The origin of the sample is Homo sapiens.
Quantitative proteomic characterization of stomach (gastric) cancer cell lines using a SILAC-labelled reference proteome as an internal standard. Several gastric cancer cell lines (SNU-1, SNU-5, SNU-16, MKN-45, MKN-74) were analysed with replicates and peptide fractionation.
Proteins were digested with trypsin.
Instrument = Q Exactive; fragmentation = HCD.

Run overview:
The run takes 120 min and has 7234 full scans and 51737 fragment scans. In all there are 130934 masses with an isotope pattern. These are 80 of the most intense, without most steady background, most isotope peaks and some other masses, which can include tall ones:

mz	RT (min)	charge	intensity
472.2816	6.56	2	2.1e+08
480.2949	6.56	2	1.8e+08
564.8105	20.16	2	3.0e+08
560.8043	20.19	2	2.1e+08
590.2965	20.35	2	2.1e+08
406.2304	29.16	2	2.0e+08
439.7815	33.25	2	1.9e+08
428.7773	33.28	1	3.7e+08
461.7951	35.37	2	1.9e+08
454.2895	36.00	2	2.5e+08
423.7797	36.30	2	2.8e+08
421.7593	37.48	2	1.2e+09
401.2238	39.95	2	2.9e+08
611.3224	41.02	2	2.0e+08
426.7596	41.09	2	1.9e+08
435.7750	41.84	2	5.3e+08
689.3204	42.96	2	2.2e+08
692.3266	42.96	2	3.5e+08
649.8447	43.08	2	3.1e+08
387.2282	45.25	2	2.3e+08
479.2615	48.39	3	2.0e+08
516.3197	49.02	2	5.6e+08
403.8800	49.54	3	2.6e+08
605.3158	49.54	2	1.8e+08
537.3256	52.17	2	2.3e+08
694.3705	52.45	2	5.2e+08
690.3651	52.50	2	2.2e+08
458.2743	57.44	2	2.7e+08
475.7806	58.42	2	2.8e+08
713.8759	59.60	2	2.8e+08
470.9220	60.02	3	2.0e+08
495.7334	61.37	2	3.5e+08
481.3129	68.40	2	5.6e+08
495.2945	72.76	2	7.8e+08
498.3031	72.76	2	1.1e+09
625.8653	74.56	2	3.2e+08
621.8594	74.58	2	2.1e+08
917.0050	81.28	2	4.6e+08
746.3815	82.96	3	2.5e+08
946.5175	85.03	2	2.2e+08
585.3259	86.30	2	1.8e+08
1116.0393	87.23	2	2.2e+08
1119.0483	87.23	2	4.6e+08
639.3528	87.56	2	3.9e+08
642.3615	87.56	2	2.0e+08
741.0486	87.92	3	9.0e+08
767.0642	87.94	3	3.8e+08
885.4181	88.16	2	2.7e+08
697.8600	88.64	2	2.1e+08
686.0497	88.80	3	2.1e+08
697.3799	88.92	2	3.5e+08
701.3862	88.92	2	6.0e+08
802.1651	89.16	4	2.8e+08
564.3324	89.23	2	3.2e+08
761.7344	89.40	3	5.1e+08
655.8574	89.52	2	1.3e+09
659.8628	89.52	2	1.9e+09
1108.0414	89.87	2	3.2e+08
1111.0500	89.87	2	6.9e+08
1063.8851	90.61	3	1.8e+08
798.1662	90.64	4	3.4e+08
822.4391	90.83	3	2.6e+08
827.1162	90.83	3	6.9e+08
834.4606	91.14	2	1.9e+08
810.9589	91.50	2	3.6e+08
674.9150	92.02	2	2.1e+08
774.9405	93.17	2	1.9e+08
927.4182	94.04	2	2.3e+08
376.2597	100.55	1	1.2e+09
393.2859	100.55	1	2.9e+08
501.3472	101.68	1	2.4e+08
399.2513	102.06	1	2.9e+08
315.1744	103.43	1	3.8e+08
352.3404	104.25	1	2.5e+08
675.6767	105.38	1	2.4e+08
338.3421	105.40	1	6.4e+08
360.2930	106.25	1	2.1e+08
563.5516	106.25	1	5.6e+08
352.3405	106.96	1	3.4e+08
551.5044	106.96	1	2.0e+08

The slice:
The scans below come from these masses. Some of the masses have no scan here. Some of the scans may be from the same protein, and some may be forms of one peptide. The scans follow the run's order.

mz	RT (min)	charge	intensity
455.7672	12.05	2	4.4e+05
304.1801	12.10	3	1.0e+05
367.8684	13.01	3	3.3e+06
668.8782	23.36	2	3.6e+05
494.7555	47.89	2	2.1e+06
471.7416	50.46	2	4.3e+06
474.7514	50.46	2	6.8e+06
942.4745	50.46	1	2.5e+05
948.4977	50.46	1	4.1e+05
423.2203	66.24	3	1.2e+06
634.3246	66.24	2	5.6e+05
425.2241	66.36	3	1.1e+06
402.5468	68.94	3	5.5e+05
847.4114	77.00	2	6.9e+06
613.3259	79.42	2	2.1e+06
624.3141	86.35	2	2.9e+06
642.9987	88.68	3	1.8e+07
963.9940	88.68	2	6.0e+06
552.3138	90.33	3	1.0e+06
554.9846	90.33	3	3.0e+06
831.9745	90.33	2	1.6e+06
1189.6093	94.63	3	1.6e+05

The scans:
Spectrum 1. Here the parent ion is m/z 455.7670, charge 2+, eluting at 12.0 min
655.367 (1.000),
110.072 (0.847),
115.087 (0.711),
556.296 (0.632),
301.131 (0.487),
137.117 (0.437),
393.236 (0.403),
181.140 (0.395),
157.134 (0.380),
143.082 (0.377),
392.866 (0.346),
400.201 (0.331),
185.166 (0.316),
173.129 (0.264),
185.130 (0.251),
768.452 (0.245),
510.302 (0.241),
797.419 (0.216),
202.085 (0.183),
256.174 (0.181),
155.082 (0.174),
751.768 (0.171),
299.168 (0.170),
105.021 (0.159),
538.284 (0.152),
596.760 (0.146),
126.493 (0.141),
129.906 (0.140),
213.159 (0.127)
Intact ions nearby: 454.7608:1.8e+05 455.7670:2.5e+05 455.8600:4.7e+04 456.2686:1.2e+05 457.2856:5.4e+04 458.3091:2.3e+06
Proposed peptide: AAIVYHTK[Label:13C(6)15N(2)]
Probability correct: 0.98
Source protein: FMR1-interacting protein NUFIP2 (NUFIP2, Q7Z417)
Matched peaks: 256.174 = y2 | 393.236 = y3 | 556.296 = y4 | 768.452 = y6 | 143.082 = b2 | 655.367 = b6 | 137.117 = y1-H2O | 538.284 = y4-H2O | 115.087 = a2 | 157.134 = AI-CO internal | 185.130 = AI internal | 185.166 = IV-CO internal | 213.159 = IV internal | 301.131 = YH internal | 400.201 = VYH internal | 110.072 = immonium H

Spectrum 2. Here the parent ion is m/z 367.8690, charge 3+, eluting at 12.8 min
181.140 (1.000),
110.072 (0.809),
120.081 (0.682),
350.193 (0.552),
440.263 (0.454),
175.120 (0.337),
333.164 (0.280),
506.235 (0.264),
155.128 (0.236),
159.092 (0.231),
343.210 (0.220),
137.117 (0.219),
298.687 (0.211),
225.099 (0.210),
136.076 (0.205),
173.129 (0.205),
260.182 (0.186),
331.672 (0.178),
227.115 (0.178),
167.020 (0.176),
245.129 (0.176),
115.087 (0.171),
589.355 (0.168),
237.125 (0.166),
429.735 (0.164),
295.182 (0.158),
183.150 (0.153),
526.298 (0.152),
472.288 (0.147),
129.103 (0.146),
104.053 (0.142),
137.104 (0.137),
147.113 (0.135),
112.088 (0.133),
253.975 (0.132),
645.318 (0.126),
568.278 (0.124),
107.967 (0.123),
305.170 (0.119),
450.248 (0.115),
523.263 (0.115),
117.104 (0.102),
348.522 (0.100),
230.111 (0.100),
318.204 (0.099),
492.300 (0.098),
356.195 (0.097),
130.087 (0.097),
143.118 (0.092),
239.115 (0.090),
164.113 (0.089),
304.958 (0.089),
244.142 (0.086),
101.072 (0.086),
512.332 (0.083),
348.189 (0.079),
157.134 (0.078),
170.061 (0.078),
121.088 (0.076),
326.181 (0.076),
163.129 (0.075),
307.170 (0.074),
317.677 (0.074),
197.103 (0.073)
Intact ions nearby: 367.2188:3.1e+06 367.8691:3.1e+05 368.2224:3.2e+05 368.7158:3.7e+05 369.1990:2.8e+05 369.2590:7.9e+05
Proposed peptide: SRFDRPPAR
Probability correct: 0.99
Source protein: Serine/arginine-rich splicing factor 7 (SRSF7, Q16629)
Matched peaks: 175.120 = y1 | 343.210 = y3 | 440.263 = y4 | 298.687 = y5++ | 356.195 = y6++ | 429.735 = y7++ | 244.142 = b2 | 506.235 = b4 | 331.672 = b5++ | 326.181 = y3-NH3 | 227.115 = b2-NH3 | 645.318 = b5-NH3 | 112.088 = immonium R-NH3 | 120.081 = immonium F

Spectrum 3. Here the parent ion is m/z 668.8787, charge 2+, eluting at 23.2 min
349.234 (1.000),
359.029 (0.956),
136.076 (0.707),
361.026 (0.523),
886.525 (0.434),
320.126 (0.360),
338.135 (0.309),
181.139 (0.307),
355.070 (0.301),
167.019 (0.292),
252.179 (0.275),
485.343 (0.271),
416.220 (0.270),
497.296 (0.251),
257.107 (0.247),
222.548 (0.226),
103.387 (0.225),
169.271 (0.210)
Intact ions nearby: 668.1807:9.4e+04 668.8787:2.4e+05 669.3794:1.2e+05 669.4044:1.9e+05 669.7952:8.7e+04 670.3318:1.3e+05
Proposed peptide: SSYIAASTAK[Label:13C(6)15N(2)]PPK[Label:13C(6)15N(2)]
Probability correct: 0.90
Source protein: tRNA (guanine(27)-N(2))-dimethyltransferase (TRMT1L, Q7Z2T5)
Matched peaks: 252.179 = y2 | 349.234 = y3 | 485.343 = y4 | 886.525 = y9 | 338.135 = b3 | 320.126 = b3-H2O | 136.076 = immonium Y

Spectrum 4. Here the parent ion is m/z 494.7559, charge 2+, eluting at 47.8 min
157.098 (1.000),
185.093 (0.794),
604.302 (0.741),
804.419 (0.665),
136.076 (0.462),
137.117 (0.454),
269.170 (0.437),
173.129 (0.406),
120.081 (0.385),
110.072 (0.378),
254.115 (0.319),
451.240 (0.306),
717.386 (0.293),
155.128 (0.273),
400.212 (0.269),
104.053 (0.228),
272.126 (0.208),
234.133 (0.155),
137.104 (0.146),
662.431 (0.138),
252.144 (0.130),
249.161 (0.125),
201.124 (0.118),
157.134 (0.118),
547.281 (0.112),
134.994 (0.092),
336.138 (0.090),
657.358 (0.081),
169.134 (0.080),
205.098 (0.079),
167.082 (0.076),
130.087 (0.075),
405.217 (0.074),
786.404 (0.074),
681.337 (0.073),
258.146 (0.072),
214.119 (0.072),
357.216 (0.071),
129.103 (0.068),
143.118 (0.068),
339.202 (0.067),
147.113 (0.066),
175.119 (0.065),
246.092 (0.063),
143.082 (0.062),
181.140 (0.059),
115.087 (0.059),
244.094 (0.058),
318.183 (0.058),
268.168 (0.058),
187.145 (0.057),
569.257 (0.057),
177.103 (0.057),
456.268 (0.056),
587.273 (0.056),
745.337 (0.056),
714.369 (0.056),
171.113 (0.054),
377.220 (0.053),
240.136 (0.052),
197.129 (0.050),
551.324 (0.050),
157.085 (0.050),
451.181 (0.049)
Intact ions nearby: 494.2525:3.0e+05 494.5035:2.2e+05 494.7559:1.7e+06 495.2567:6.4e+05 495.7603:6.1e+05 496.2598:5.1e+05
Proposed peptide: SPSIGFMNK[Label:13C(6)15N(2)]
Probability correct: 0.99
Source protein: Ubiquitin-conjugating enzyme E2 H (UBE2H, P62256)
Matched peaks: 155.128 = y1 | 269.170 = y2 | 400.212 = y3 | 547.281 = y4 | 604.302 = y5 | 717.386 = y6 | 804.419 = y7 | 451.240 = y8++ | 185.093 = b2 | 272.126 = b3 | 137.117 = y1-H2O | 252.144 = y2-NH3 | 587.273 = y5-NH3 | 786.404 = y7-H2O | 167.082 = b2-H2O | 254.115 = b3-H2O | 157.098 = a2 | 143.118 = IG-CO internal | 171.113 = IG internal | 173.129 = SI-CO internal | 177.103 = GF-CO internal | 201.124 = SI internal | 205.098 = GF internal | 240.136 = SIG-H2O internal | 246.092 = MN internal | 258.146 = SIG internal | 318.183 = IGF internal | 336.138 = GFM internal | 405.217 = SIGF internal | 104.053 = immonium M | 120.081 = immonium F

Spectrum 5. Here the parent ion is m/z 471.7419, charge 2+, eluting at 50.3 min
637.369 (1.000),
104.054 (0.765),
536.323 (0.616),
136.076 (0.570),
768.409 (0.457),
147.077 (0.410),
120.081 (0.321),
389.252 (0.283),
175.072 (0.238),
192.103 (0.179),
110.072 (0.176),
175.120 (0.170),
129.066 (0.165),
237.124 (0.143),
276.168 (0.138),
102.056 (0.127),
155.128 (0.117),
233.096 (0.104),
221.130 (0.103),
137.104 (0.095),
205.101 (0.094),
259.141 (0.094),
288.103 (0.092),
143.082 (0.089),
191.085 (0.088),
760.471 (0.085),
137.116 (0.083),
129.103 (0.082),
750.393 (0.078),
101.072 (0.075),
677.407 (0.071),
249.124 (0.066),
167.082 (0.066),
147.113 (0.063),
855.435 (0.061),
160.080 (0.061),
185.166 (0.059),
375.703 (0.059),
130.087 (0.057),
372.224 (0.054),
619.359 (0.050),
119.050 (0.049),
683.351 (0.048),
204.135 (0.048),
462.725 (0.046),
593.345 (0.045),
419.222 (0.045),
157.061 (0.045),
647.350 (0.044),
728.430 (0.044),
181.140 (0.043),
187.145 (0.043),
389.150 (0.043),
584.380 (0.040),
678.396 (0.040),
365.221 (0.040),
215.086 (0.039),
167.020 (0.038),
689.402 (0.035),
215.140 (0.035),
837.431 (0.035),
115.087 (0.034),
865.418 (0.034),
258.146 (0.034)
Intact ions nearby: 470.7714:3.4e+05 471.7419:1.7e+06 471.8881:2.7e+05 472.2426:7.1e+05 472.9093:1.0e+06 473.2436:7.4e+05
Proposed peptide: SSMTFLTR
Probability correct: 0.99
Source protein: RNA-splicing ligase RtcB homolog (RTCB, Q9Y3I0)
Matched peaks: 175.120 = y1 | 276.168 = y2 | 389.252 = y3 | 536.323 = y4 | 637.369 = y5 | 768.409 = y6 | 855.435 = y7 | 175.072 = b2 | 259.141 = y2-NH3 | 372.224 = y3-NH3 | 619.359 = y5-H2O | 750.393 = y6-H2O | 375.703 = y6-H2O++ | 837.431 = y7-H2O | 419.222 = y7-H2O++ | 157.061 = b2-H2O | 288.103 = b3-H2O | 389.150 = b4-H2O | 147.077 = a2 | 187.145 = LT-CO internal | 205.101 = MT-CO internal | 215.086 = MT-H2O internal | 215.140 = LT internal | 221.130 = TF-CO internal | 233.096 = MT internal | 249.124 = TF internal | 104.054 = immonium M | 120.081 = immonium F

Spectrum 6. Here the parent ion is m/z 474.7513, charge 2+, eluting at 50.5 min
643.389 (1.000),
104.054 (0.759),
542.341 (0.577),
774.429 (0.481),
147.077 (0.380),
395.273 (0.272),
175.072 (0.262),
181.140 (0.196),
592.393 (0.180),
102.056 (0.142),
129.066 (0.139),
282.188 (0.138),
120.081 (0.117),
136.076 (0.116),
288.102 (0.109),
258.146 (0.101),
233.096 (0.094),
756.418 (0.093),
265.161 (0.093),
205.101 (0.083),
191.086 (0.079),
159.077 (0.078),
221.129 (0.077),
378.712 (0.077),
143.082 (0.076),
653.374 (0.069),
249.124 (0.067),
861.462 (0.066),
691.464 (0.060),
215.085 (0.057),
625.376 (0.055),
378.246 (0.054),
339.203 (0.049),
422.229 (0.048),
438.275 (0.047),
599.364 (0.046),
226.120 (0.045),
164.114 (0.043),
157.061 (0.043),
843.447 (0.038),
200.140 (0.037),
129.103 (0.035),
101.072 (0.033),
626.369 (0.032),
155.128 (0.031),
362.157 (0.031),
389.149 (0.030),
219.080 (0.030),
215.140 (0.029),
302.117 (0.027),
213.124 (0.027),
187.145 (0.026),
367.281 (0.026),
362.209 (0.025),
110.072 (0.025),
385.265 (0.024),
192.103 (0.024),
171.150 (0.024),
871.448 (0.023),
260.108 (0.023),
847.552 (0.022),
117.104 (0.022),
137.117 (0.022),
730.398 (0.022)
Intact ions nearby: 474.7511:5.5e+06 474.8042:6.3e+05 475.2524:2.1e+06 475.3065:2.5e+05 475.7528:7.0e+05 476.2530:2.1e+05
Against scan 5, this peptide measures about 6.02 Da heavier. Shared peaks include scan 5's b2. Shifted by that mass: scan 5's y1 to 181.140, y2 to 282.188, y3 to 395.273, y4 to 542.341, y5 to 643.389.
Proposed peptide: SSMTFLTR[Label:13C(6)]
Probability correct: 0.99
Source protein: RNA-splicing ligase RtcB homolog (RTCB, Q9Y3I0)
Matched peaks: 181.140 = y1 | 282.188 = y2 | 395.273 = y3 | 542.341 = y4 | 643.389 = y5 | 774.429 = y6 | 861.462 = y7 | 175.072 = b2 | 164.114 = y1-NH3 | 265.161 = y2-NH3 | 378.246 = y3-NH3 | 625.376 = y5-H2O | 756.418 = y6-H2O | 378.712 = y6-H2O++ | 843.447 = y7-H2O | 422.229 = y7-H2O++ | 157.061 = b2-H2O | 288.102 = b3-H2O | 389.149 = b4-H2O | 147.077 = a2 | 187.145 = LT-CO internal | 191.086 = SM-CO internal | 205.101 = MT-CO internal | 215.085 = MT-H2O internal | 215.140 = LT internal | 219.080 = SM internal | 221.129 = TF-CO internal | 233.096 = MT internal | 249.124 = TF internal | 362.209 = TFL internal | 104.054 = immonium M | 120.081 = immonium F

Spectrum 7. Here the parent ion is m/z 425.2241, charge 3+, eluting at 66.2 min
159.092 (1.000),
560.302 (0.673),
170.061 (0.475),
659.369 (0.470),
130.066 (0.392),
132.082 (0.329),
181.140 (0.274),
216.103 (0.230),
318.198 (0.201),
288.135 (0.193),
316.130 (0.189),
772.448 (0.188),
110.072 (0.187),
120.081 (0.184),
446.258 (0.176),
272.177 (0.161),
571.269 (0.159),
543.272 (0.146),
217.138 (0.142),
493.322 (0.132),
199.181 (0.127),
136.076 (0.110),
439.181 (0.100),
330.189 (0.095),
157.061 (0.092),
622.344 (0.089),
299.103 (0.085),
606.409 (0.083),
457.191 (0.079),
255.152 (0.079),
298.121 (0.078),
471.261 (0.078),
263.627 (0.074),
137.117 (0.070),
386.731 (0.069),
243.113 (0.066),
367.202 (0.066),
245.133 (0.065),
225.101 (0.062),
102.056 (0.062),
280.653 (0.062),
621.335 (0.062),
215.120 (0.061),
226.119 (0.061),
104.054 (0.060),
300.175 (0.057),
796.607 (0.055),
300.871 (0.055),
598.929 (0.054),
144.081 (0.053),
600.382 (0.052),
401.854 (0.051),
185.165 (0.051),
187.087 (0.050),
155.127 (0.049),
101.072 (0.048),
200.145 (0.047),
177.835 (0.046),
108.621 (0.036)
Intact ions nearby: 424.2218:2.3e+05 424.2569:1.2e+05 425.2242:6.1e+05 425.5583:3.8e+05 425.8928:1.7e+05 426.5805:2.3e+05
Proposed peptide: WEWLVNQHR[Label:13C(6)]
Probability correct: 0.99
Source protein: Splicing factor 3B subunit 5 (SF3B5, Q9BWJ5)
Matched peaks: 181.140 = y1 | 318.198 = y2 | 446.258 = y3 | 560.302 = y4 | 280.653 = y4++ | 659.369 = y5 | 330.189 = y5++ | 772.448 = y6 | 386.731 = y6++ | 316.130 = b2 | 215.120 = y3-NH3++ | 543.272 = y4-NH3 | 471.261 = y7-NH3++ | 298.121 = b2-H2O | 288.135 = a2 | 101.072 = immonium Q | 102.056 = immonium E | 110.072 = immonium H | 159.092 = immonium W

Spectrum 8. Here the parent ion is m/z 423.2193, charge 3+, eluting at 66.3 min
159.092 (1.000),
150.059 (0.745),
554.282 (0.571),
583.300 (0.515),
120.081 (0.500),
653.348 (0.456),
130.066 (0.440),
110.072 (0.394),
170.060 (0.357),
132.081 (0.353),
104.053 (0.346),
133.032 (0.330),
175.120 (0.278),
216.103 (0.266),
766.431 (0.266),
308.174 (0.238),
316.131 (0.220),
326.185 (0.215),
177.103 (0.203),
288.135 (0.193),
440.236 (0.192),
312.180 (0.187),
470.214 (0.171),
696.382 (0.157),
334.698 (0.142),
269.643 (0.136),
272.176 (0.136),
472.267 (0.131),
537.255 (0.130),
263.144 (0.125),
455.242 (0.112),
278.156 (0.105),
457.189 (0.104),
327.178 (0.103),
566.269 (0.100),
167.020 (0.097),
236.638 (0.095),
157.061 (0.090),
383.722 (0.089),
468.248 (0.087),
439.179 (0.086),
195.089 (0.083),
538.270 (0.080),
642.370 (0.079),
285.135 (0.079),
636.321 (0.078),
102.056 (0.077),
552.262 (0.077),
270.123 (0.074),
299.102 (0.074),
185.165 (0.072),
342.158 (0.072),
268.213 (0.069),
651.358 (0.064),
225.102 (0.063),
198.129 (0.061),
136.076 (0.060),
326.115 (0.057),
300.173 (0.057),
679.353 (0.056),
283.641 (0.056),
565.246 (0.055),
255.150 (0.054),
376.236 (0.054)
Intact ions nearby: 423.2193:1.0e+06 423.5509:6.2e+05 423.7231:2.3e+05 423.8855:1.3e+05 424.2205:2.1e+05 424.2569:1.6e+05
Against scan 7, this peptide measures about 6.01 Da lighter. The peaks in common include scan 7's b2. Shifted by that mass: scan 7's y1 to 175.120, y2 to 312.180, y3 to 440.236, y4 to 554.282, y5 to 653.348.
Proposed peptide: WEWLVNQHR
Probability correct: 0.99
Source protein: Splicing factor 3B subunit 5 (SF3B5, Q9BWJ5)
Matched peaks: 175.120 = y1 | 312.180 = y2 | 440.236 = y3 | 554.282 = y4 | 653.348 = y5 | 327.178 = y5++ | 766.431 = y6 | 383.722 = y6++ | 316.131 = b2 | 537.255 = y4-NH3 | 636.321 = y5-NH3 | 468.248 = y7-NH3++ | 288.135 = a2 | 102.056 = immonium E | 110.072 = immonium H | 159.092 = immonium W

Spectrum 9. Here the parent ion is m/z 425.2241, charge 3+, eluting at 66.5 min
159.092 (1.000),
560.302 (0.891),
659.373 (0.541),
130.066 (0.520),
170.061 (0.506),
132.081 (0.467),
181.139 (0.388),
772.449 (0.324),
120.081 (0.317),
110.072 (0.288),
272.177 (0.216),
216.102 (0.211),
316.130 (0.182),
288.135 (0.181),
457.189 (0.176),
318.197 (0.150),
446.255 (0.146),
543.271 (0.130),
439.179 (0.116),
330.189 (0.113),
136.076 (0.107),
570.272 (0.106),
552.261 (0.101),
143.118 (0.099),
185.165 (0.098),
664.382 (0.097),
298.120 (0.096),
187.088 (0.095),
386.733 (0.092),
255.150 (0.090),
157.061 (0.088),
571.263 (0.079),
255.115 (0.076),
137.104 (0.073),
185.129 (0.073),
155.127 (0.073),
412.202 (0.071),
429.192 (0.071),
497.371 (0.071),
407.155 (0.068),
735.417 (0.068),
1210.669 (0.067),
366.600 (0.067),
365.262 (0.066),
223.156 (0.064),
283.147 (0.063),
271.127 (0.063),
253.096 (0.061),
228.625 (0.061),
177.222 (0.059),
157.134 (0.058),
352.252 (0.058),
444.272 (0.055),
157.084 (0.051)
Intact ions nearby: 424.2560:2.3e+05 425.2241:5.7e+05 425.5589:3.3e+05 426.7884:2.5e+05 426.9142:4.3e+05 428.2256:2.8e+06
The same precursor as scan 7 and at about the same time. Shared peaks include scan 7's y1, y2, y3, y4, y5, y5++, y6 and y6++.
Proposed peptide: WEWLVNQHR[Label:13C(6)]
Probability correct: 0.99
Source protein: Splicing factor 3B subunit 5 (SF3B5, Q9BWJ5)
Matched peaks: 181.139 = y1 | 318.197 = y2 | 446.255 = y3 | 560.302 = y4 | 659.373 = y5 | 330.189 = y5++ | 772.449 = y6 | 386.733 = y6++ | 316.130 = b2 | 543.271 = y4-NH3 | 298.120 = b2-H2O | 288.135 = a2 | 110.072 = immonium H | 159.092 = immonium W

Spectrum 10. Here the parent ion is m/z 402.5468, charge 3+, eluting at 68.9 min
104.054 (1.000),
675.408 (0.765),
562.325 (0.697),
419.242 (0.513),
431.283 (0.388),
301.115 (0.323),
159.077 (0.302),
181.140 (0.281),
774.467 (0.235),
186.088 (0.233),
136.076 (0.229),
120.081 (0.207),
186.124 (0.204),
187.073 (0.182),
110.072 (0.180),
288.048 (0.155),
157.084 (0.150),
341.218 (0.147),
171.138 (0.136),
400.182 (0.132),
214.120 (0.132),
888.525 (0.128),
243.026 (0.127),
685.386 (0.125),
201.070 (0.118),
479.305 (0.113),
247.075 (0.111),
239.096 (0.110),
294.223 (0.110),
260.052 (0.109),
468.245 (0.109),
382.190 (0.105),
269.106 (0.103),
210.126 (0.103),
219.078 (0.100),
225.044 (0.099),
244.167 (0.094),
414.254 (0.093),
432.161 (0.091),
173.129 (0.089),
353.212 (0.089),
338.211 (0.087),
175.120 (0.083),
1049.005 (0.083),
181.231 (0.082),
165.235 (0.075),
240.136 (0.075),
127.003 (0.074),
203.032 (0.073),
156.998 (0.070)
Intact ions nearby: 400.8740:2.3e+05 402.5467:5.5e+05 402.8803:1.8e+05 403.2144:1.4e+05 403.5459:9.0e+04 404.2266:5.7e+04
Proposed peptide: MDANVLMHLR[Label:13C(6)]
Probability correct: 0.99
Source protein: tRNA (guanine(27)-N(2))-dimethyltransferase (TRMT1L, Q7Z2T5)
Matched peaks: 181.140 = y1 | 294.223 = y2 | 431.283 = y3 | 562.325 = y4 | 675.408 = y5 | 338.211 = y5++ | 774.467 = y6 | 888.525 = y7 | 247.075 = b2 | 432.161 = b4 | 414.254 = y3-NH3 | 219.078 = a2 | 159.077 = DA-CO internal | 186.088 = AN internal | 186.124 = NV-CO internal | 187.073 = DA internal | 214.120 = NV internal | 269.106 = MH internal | 301.115 = DAN internal | 382.190 = LMH internal | 400.182 = DANV internal | 104.054 = immonium M | 110.072 = immonium H

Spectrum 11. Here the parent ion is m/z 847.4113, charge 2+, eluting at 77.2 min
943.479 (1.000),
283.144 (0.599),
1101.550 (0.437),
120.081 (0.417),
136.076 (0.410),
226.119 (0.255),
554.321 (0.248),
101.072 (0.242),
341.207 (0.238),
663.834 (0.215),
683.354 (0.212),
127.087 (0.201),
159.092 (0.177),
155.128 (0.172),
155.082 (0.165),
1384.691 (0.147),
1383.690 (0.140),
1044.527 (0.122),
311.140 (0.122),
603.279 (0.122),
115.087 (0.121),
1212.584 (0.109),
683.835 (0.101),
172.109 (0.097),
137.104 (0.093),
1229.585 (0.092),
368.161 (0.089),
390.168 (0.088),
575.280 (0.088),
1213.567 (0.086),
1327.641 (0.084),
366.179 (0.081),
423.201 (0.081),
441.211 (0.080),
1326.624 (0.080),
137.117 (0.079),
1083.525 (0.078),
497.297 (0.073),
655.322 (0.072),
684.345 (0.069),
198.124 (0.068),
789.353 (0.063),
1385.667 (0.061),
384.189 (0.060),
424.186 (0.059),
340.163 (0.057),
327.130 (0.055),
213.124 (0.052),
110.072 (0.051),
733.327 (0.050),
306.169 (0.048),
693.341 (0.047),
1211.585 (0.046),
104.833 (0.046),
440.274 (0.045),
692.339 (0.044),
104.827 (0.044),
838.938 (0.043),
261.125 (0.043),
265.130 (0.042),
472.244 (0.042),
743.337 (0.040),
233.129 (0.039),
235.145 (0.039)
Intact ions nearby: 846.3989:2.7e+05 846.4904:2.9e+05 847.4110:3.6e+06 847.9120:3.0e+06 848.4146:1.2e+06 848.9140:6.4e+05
Proposed peptide: FYGPQGTPYEGGVWK[Label:13C(6)15N(2)]
Probability correct: 0.99
Source protein: Ubiquitin-conjugating enzyme E2 H (UBE2H, P62256)
Matched peaks: 155.128 = y1 | 341.207 = y2 | 440.274 = y3 | 497.297 = y4 | 554.321 = y5 | 943.479 = y8 | 472.244 = y8++ | 1044.527 = y9 | 1101.550 = y10 | 663.834 = y12++ | 1383.690 = y13 | 692.339 = y13++ | 311.140 = b2 | 368.161 = b3 | 137.117 = y1-H2O | 1212.584 = y11-NH3 | 655.322 = y12-NH3++ | 683.835 = y13-NH3++ | 733.327 = b7-H2O | 283.144 = a2 | 340.163 = a3 | 127.087 = GP-CO internal | 155.082 = GP internal | 198.124 = PQ-CO internal | 226.119 = PQ internal | 233.129 = PY-CO internal | 261.125 = PY internal | 384.189 = PQGT internal | 390.168 = PYE internal | 603.279 = PYEGGV internal | 101.072 = immonium Q | 120.081 = immonium F | 136.076 = immonium Y | 159.092 = immonium W | 1384.691 = y13 isotope

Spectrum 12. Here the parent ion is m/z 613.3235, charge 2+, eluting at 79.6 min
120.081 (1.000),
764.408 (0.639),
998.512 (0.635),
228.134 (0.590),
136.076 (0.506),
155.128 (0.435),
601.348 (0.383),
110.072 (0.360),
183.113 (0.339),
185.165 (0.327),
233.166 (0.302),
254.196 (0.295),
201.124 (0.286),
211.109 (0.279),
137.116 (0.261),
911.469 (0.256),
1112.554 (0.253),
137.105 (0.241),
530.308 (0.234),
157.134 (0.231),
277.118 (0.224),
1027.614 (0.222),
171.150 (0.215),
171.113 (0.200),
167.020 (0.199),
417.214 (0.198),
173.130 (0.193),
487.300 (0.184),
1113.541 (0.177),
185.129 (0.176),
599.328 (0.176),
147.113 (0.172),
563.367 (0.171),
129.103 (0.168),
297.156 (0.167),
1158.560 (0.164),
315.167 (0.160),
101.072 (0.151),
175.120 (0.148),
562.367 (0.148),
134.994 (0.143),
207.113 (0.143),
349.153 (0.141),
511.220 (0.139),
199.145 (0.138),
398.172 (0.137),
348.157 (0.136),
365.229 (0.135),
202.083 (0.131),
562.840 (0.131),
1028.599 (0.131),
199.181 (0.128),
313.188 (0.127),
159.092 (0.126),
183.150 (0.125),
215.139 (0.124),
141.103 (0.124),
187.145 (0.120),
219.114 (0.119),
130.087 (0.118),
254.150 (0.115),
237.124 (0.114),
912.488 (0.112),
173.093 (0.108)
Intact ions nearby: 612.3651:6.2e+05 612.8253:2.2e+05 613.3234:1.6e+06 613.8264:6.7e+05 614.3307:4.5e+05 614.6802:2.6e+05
Proposed peptide: INSFYAFEVK[Label:13C(6)15N(2)]
Probability correct: 0.99
Source protein: Probable glutathione peroxidase 8 (GPX8, Q8TED1)
Matched peaks: 155.128 = y1 | 254.196 = y2 | 530.308 = y4 | 601.348 = y5 | 764.408 = y6 | 911.469 = y7 | 998.512 = y8 | 1112.554 = y9 | 228.134 = b2 | 315.167 = b3 | 137.116 = y1-H2O | 365.229 = y3-H2O | 211.109 = b2-NH3 | 297.156 = b3-H2O | 202.083 = NS internal | 219.114 = AF internal | 277.118 = FE internal | 348.157 = AFE internal | 349.153 = NSF internal | 398.172 = SFY internal | 511.220 = YAFE internal | 120.081 = immonium F | 136.076 = immonium Y

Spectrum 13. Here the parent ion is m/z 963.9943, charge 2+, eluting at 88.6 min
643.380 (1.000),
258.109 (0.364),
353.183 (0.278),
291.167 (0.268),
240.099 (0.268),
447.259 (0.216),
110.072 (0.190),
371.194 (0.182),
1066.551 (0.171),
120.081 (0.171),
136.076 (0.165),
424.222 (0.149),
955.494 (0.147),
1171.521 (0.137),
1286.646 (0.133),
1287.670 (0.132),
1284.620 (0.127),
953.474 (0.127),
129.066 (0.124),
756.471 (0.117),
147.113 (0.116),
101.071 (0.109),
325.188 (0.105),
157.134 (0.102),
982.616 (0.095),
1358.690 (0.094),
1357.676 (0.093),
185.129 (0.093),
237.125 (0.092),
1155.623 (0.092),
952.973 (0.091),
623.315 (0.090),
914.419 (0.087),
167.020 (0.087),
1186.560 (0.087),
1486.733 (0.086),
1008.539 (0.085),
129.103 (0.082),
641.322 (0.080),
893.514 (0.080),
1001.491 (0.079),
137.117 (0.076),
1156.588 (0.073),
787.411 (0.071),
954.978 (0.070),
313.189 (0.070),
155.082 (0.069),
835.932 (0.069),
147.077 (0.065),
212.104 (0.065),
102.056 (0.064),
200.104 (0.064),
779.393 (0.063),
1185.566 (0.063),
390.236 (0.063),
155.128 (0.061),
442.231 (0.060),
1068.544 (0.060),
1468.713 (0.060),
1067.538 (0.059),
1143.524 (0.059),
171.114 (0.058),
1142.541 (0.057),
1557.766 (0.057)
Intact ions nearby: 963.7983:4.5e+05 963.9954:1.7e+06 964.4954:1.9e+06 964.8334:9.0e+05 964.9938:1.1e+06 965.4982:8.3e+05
Proposed peptide: EQLAQAMFDHIPVGVGSK
Probability correct: 0.99
Source protein: RNA-splicing ligase RtcB homolog (RTCB, Q9Y3I0)
Matched peaks: 147.113 = y1 | 291.167 = y3 | 390.236 = y4 | 447.259 = y5 | 643.380 = y7 | 756.471 = y8 | 893.514 = y9 | 1008.539 = y10 | 1155.623 = y11 | 1286.646 = y12 | 1357.676 = y13 | 258.109 = b2 | 371.194 = b3 | 442.231 = b4 | 641.322 = b6 | 1171.521 = b10 | 1284.620 = b11 | 129.103 = y1-H2O | 1468.713 = y14-NH3 | 240.099 = b2-H2O | 353.183 = b3-H2O | 424.222 = b4-H2O | 623.315 = b6-H2O | 102.056 = a1 | 1143.524 = a10 | 954.978 = parent-H2O++ | 955.494 = parent-NH3++ | 157.134 = LA-CO internal | 185.129 = LA internal | 200.104 = AQ internal | 313.189 = QLA internal | 101.071 = immonium Q | 110.072 = immonium H | 120.081 = immonium F | 1358.690 = y13 isotope

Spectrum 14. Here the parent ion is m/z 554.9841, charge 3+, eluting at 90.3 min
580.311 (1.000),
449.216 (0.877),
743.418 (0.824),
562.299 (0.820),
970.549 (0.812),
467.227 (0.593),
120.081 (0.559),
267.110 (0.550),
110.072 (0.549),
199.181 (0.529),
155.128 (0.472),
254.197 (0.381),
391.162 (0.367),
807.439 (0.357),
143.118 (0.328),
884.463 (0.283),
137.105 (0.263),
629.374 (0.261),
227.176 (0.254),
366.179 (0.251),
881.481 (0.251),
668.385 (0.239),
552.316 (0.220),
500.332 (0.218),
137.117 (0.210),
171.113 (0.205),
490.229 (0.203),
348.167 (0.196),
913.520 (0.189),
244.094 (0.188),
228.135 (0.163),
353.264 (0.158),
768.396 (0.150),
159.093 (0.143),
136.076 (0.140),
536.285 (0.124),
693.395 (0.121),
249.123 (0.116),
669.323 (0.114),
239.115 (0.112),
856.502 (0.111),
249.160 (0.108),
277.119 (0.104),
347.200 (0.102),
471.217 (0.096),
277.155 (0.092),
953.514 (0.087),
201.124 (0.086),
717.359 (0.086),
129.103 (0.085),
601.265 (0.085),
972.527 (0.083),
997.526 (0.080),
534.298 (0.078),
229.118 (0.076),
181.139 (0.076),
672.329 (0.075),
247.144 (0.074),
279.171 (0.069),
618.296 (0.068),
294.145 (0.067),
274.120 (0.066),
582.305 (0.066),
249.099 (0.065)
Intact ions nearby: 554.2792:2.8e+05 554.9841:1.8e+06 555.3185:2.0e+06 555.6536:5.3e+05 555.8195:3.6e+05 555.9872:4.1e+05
Proposed peptide: HEVTILGGLNEFVVK[Label:13C(6)15N(2)]
Probability correct: 0.99
Source protein: Ubiquitin-conjugating enzyme E2 H (UBE2H, P62256)
Matched peaks: 155.128 = y1 | 254.197 = y2 | 353.264 = y3 | 500.332 = y4 | 629.374 = y5 | 743.418 = y6 | 856.502 = y7 | 913.520 = y8 | 970.549 = y9 | 267.110 = b2 | 366.179 = b3 | 467.227 = b4 | 580.311 = b5 | 693.395 = b6 | 347.200 = b6++ | 807.439 = b8 | 582.305 = b11++ | 137.117 = y1-H2O | 953.514 = y9-NH3 | 249.099 = b2-H2O | 348.167 = b3-H2O | 449.216 = b4-H2O | 562.299 = b5-H2O | 239.115 = a2 | 552.316 = a5 | 143.118 = LG-CO internal | 171.113 = LG internal | 199.181 = IL-CO internal | 201.124 = VT internal | 227.176 = IL internal | 228.135 = LN internal | 229.118 = EV internal | 244.094 = NE internal | 247.144 = FV internal | 249.123 = EF-CO internal | 277.119 = EF internal | 391.162 = NEF internal | 490.229 = NEFV internal | 110.072 = immonium H | 120.081 = immonium F

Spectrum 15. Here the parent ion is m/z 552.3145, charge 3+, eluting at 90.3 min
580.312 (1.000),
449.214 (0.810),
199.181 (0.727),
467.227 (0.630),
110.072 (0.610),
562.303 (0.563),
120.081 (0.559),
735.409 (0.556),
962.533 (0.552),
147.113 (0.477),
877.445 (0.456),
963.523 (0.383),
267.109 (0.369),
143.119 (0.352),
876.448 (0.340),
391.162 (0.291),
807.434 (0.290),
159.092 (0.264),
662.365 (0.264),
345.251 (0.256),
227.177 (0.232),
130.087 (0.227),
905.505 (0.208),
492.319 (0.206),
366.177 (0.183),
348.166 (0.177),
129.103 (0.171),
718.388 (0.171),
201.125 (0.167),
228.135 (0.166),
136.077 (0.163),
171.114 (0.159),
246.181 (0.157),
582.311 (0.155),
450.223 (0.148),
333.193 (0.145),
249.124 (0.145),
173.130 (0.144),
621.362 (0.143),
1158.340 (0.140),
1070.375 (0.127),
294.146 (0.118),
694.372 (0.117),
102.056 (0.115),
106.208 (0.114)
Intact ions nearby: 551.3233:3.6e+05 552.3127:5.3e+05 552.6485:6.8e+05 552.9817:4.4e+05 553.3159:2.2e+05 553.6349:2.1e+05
Relative to scan 14, the neutral mass is about 8.01 Da lighter. The peaks in common include that scan's b2, b3, b4, b5, b8 and b11++. Moved by the same mass: that scan's y1 to 147.113, y2 to 246.181, y3 to 345.251, y4 to 492.319, y5 to 621.362.
Proposed peptide: HEVTILGGLNEFVVK
Probability correct: 0.99
Source protein: Ubiquitin-conjugating enzyme E2 H (UBE2H, P62256)
Matched peaks: 147.113 = y1 | 246.181 = y2 | 345.251 = y3 | 173.130 = y3++ | 492.319 = y4 | 621.362 = y5 | 735.409 = y6 | 905.505 = y8 | 962.533 = y9 | 267.109 = b2 | 366.177 = b3 | 467.227 = b4 | 580.312 = b5 | 807.434 = b8 | 582.311 = b11++ | 129.103 = y1-H2O | 130.087 = y1-NH3 | 718.388 = y6-NH3 | 348.166 = b3-H2O | 449.214 = b4-H2O | 562.303 = b5-H2O | 143.119 = LG-CO internal | 171.114 = LG internal | 199.181 = IL-CO internal | 201.125 = VT internal | 227.177 = IL internal | 228.135 = LN internal | 391.162 = NEF internal | 102.056 = immonium E | 110.072 = immonium H | 120.081 = immonium F

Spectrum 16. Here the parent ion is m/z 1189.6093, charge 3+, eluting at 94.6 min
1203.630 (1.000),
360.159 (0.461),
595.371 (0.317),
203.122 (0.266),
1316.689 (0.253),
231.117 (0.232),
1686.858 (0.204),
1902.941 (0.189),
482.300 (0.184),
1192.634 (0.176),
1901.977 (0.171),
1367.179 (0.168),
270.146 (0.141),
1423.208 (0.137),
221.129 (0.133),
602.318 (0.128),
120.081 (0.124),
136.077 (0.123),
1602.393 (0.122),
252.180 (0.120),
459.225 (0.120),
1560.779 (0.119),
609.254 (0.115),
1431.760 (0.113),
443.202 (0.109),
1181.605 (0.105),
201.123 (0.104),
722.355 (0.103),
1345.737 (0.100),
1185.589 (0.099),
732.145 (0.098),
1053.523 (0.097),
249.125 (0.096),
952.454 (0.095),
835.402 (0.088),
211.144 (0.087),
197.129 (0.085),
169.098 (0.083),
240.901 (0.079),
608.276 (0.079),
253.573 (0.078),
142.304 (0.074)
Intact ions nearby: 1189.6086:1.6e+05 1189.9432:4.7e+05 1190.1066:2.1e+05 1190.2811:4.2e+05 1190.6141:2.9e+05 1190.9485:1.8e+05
Proposed peptide: VMEVTFQGEYPATLVSQGAEIIPSGTEHPVFPK[Label:13C(6)15N(2)]
Probability correct: 0.90
Source protein: FMR1-interacting protein NUFIP2 (NUFIP2, Q7Z417)
Matched peaks: 252.180 = y2 | 595.371 = y5 | 1203.630 = y11 | 602.318 = y11++ | 1316.689 = y12 | 1901.977 = y18 | 231.117 = b2 | 360.159 = b3 | 459.225 = b4 | 835.402 = b7 | 203.122 = a2 | 169.098 = PA internal | 197.129 = PV internal | 201.123 = VT internal | 211.144 = IP internal | 221.129 = TF-CO internal | 249.125 = TF internal | 270.146 = PAT internal | 482.300 = PATLV internal | 120.081 = immonium F | 136.077 = immonium Y

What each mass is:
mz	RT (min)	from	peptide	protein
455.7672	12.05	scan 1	AAIVYHTK[Label:13C(6)15N(2)]	NUFIP2
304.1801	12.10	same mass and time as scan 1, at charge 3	AAIVYHTK[Label:13C(6)15N(2)]	NUFIP2
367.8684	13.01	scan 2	SRFDRPPAR	SRSF7
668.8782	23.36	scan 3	SSYIAASTAK[Label:13C(6)15N(2)]PPK[Label:13C(6)15N(2)]	TRMT1L
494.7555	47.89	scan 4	SPSIGFMNK[Label:13C(6)15N(2)]	UBE2H
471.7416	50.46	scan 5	SSMTFLTR	RTCB
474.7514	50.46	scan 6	SSMTFLTR[Label:13C(6)]	RTCB
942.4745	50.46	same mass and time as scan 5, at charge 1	SSMTFLTR	RTCB
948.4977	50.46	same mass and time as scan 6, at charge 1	SSMTFLTR[Label:13C(6)]	RTCB
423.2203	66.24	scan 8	WEWLVNQHR	SF3B5
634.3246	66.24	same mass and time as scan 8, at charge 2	WEWLVNQHR	SF3B5
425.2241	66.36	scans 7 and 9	WEWLVNQHR[Label:13C(6)]	SF3B5
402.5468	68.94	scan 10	MDANVLMHLR[Label:13C(6)]	TRMT1L
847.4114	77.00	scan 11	FYGPQGTPYEGGVWK[Label:13C(6)15N(2)]	UBE2H
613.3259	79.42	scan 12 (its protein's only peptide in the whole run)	INSFYAFEVK[Label:13C(6)15N(2)]	GPX8 (rests on one peptide)
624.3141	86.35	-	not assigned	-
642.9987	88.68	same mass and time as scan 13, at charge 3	EQLAQAMFDHIPVGVGSK	RTCB
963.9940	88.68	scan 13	EQLAQAMFDHIPVGVGSK	RTCB
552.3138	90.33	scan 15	HEVTILGGLNEFVVK	UBE2H
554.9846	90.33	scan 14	HEVTILGGLNEFVVK[Label:13C(6)15N(2)]	UBE2H
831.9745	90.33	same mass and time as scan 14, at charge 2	HEVTILGGLNEFVVK[Label:13C(6)15N(2)]	UBE2H
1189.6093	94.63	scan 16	VMEVTFQGEYPATLVSQGAEIIPSGTEHPVFPK[Label:13C(6)15N(2)]	NUFIP2

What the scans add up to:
- Scans 1 and 16: 2 peptides of FMR1-interacting protein NUFIP2 (NUFIP2, Q7Z417). These scans cover residues 531-563 and 660-667 of its 695 residues.
- Scans 3 and 10: 2 peptides of tRNA (guanine(27)-N(2))-dimethyltransferase (TRMT1L, Q7Z2T5). These scans cover residues 214-226 and 356-365 of its 733 residues.
- Scans 4, 11, 14 and 15: 3 peptides of Ubiquitin-conjugating enzyme E2 H (UBE2H, P62256). These scans cover residues 23-52 and 65-73 of its 183 residues.
- Scans 5, 6 and 13: 2 peptides of RNA-splicing ligase RtcB homolog (RTCB, Q9Y3I0). These scans cover residues 141-158 and 322-329 of its 505 residues.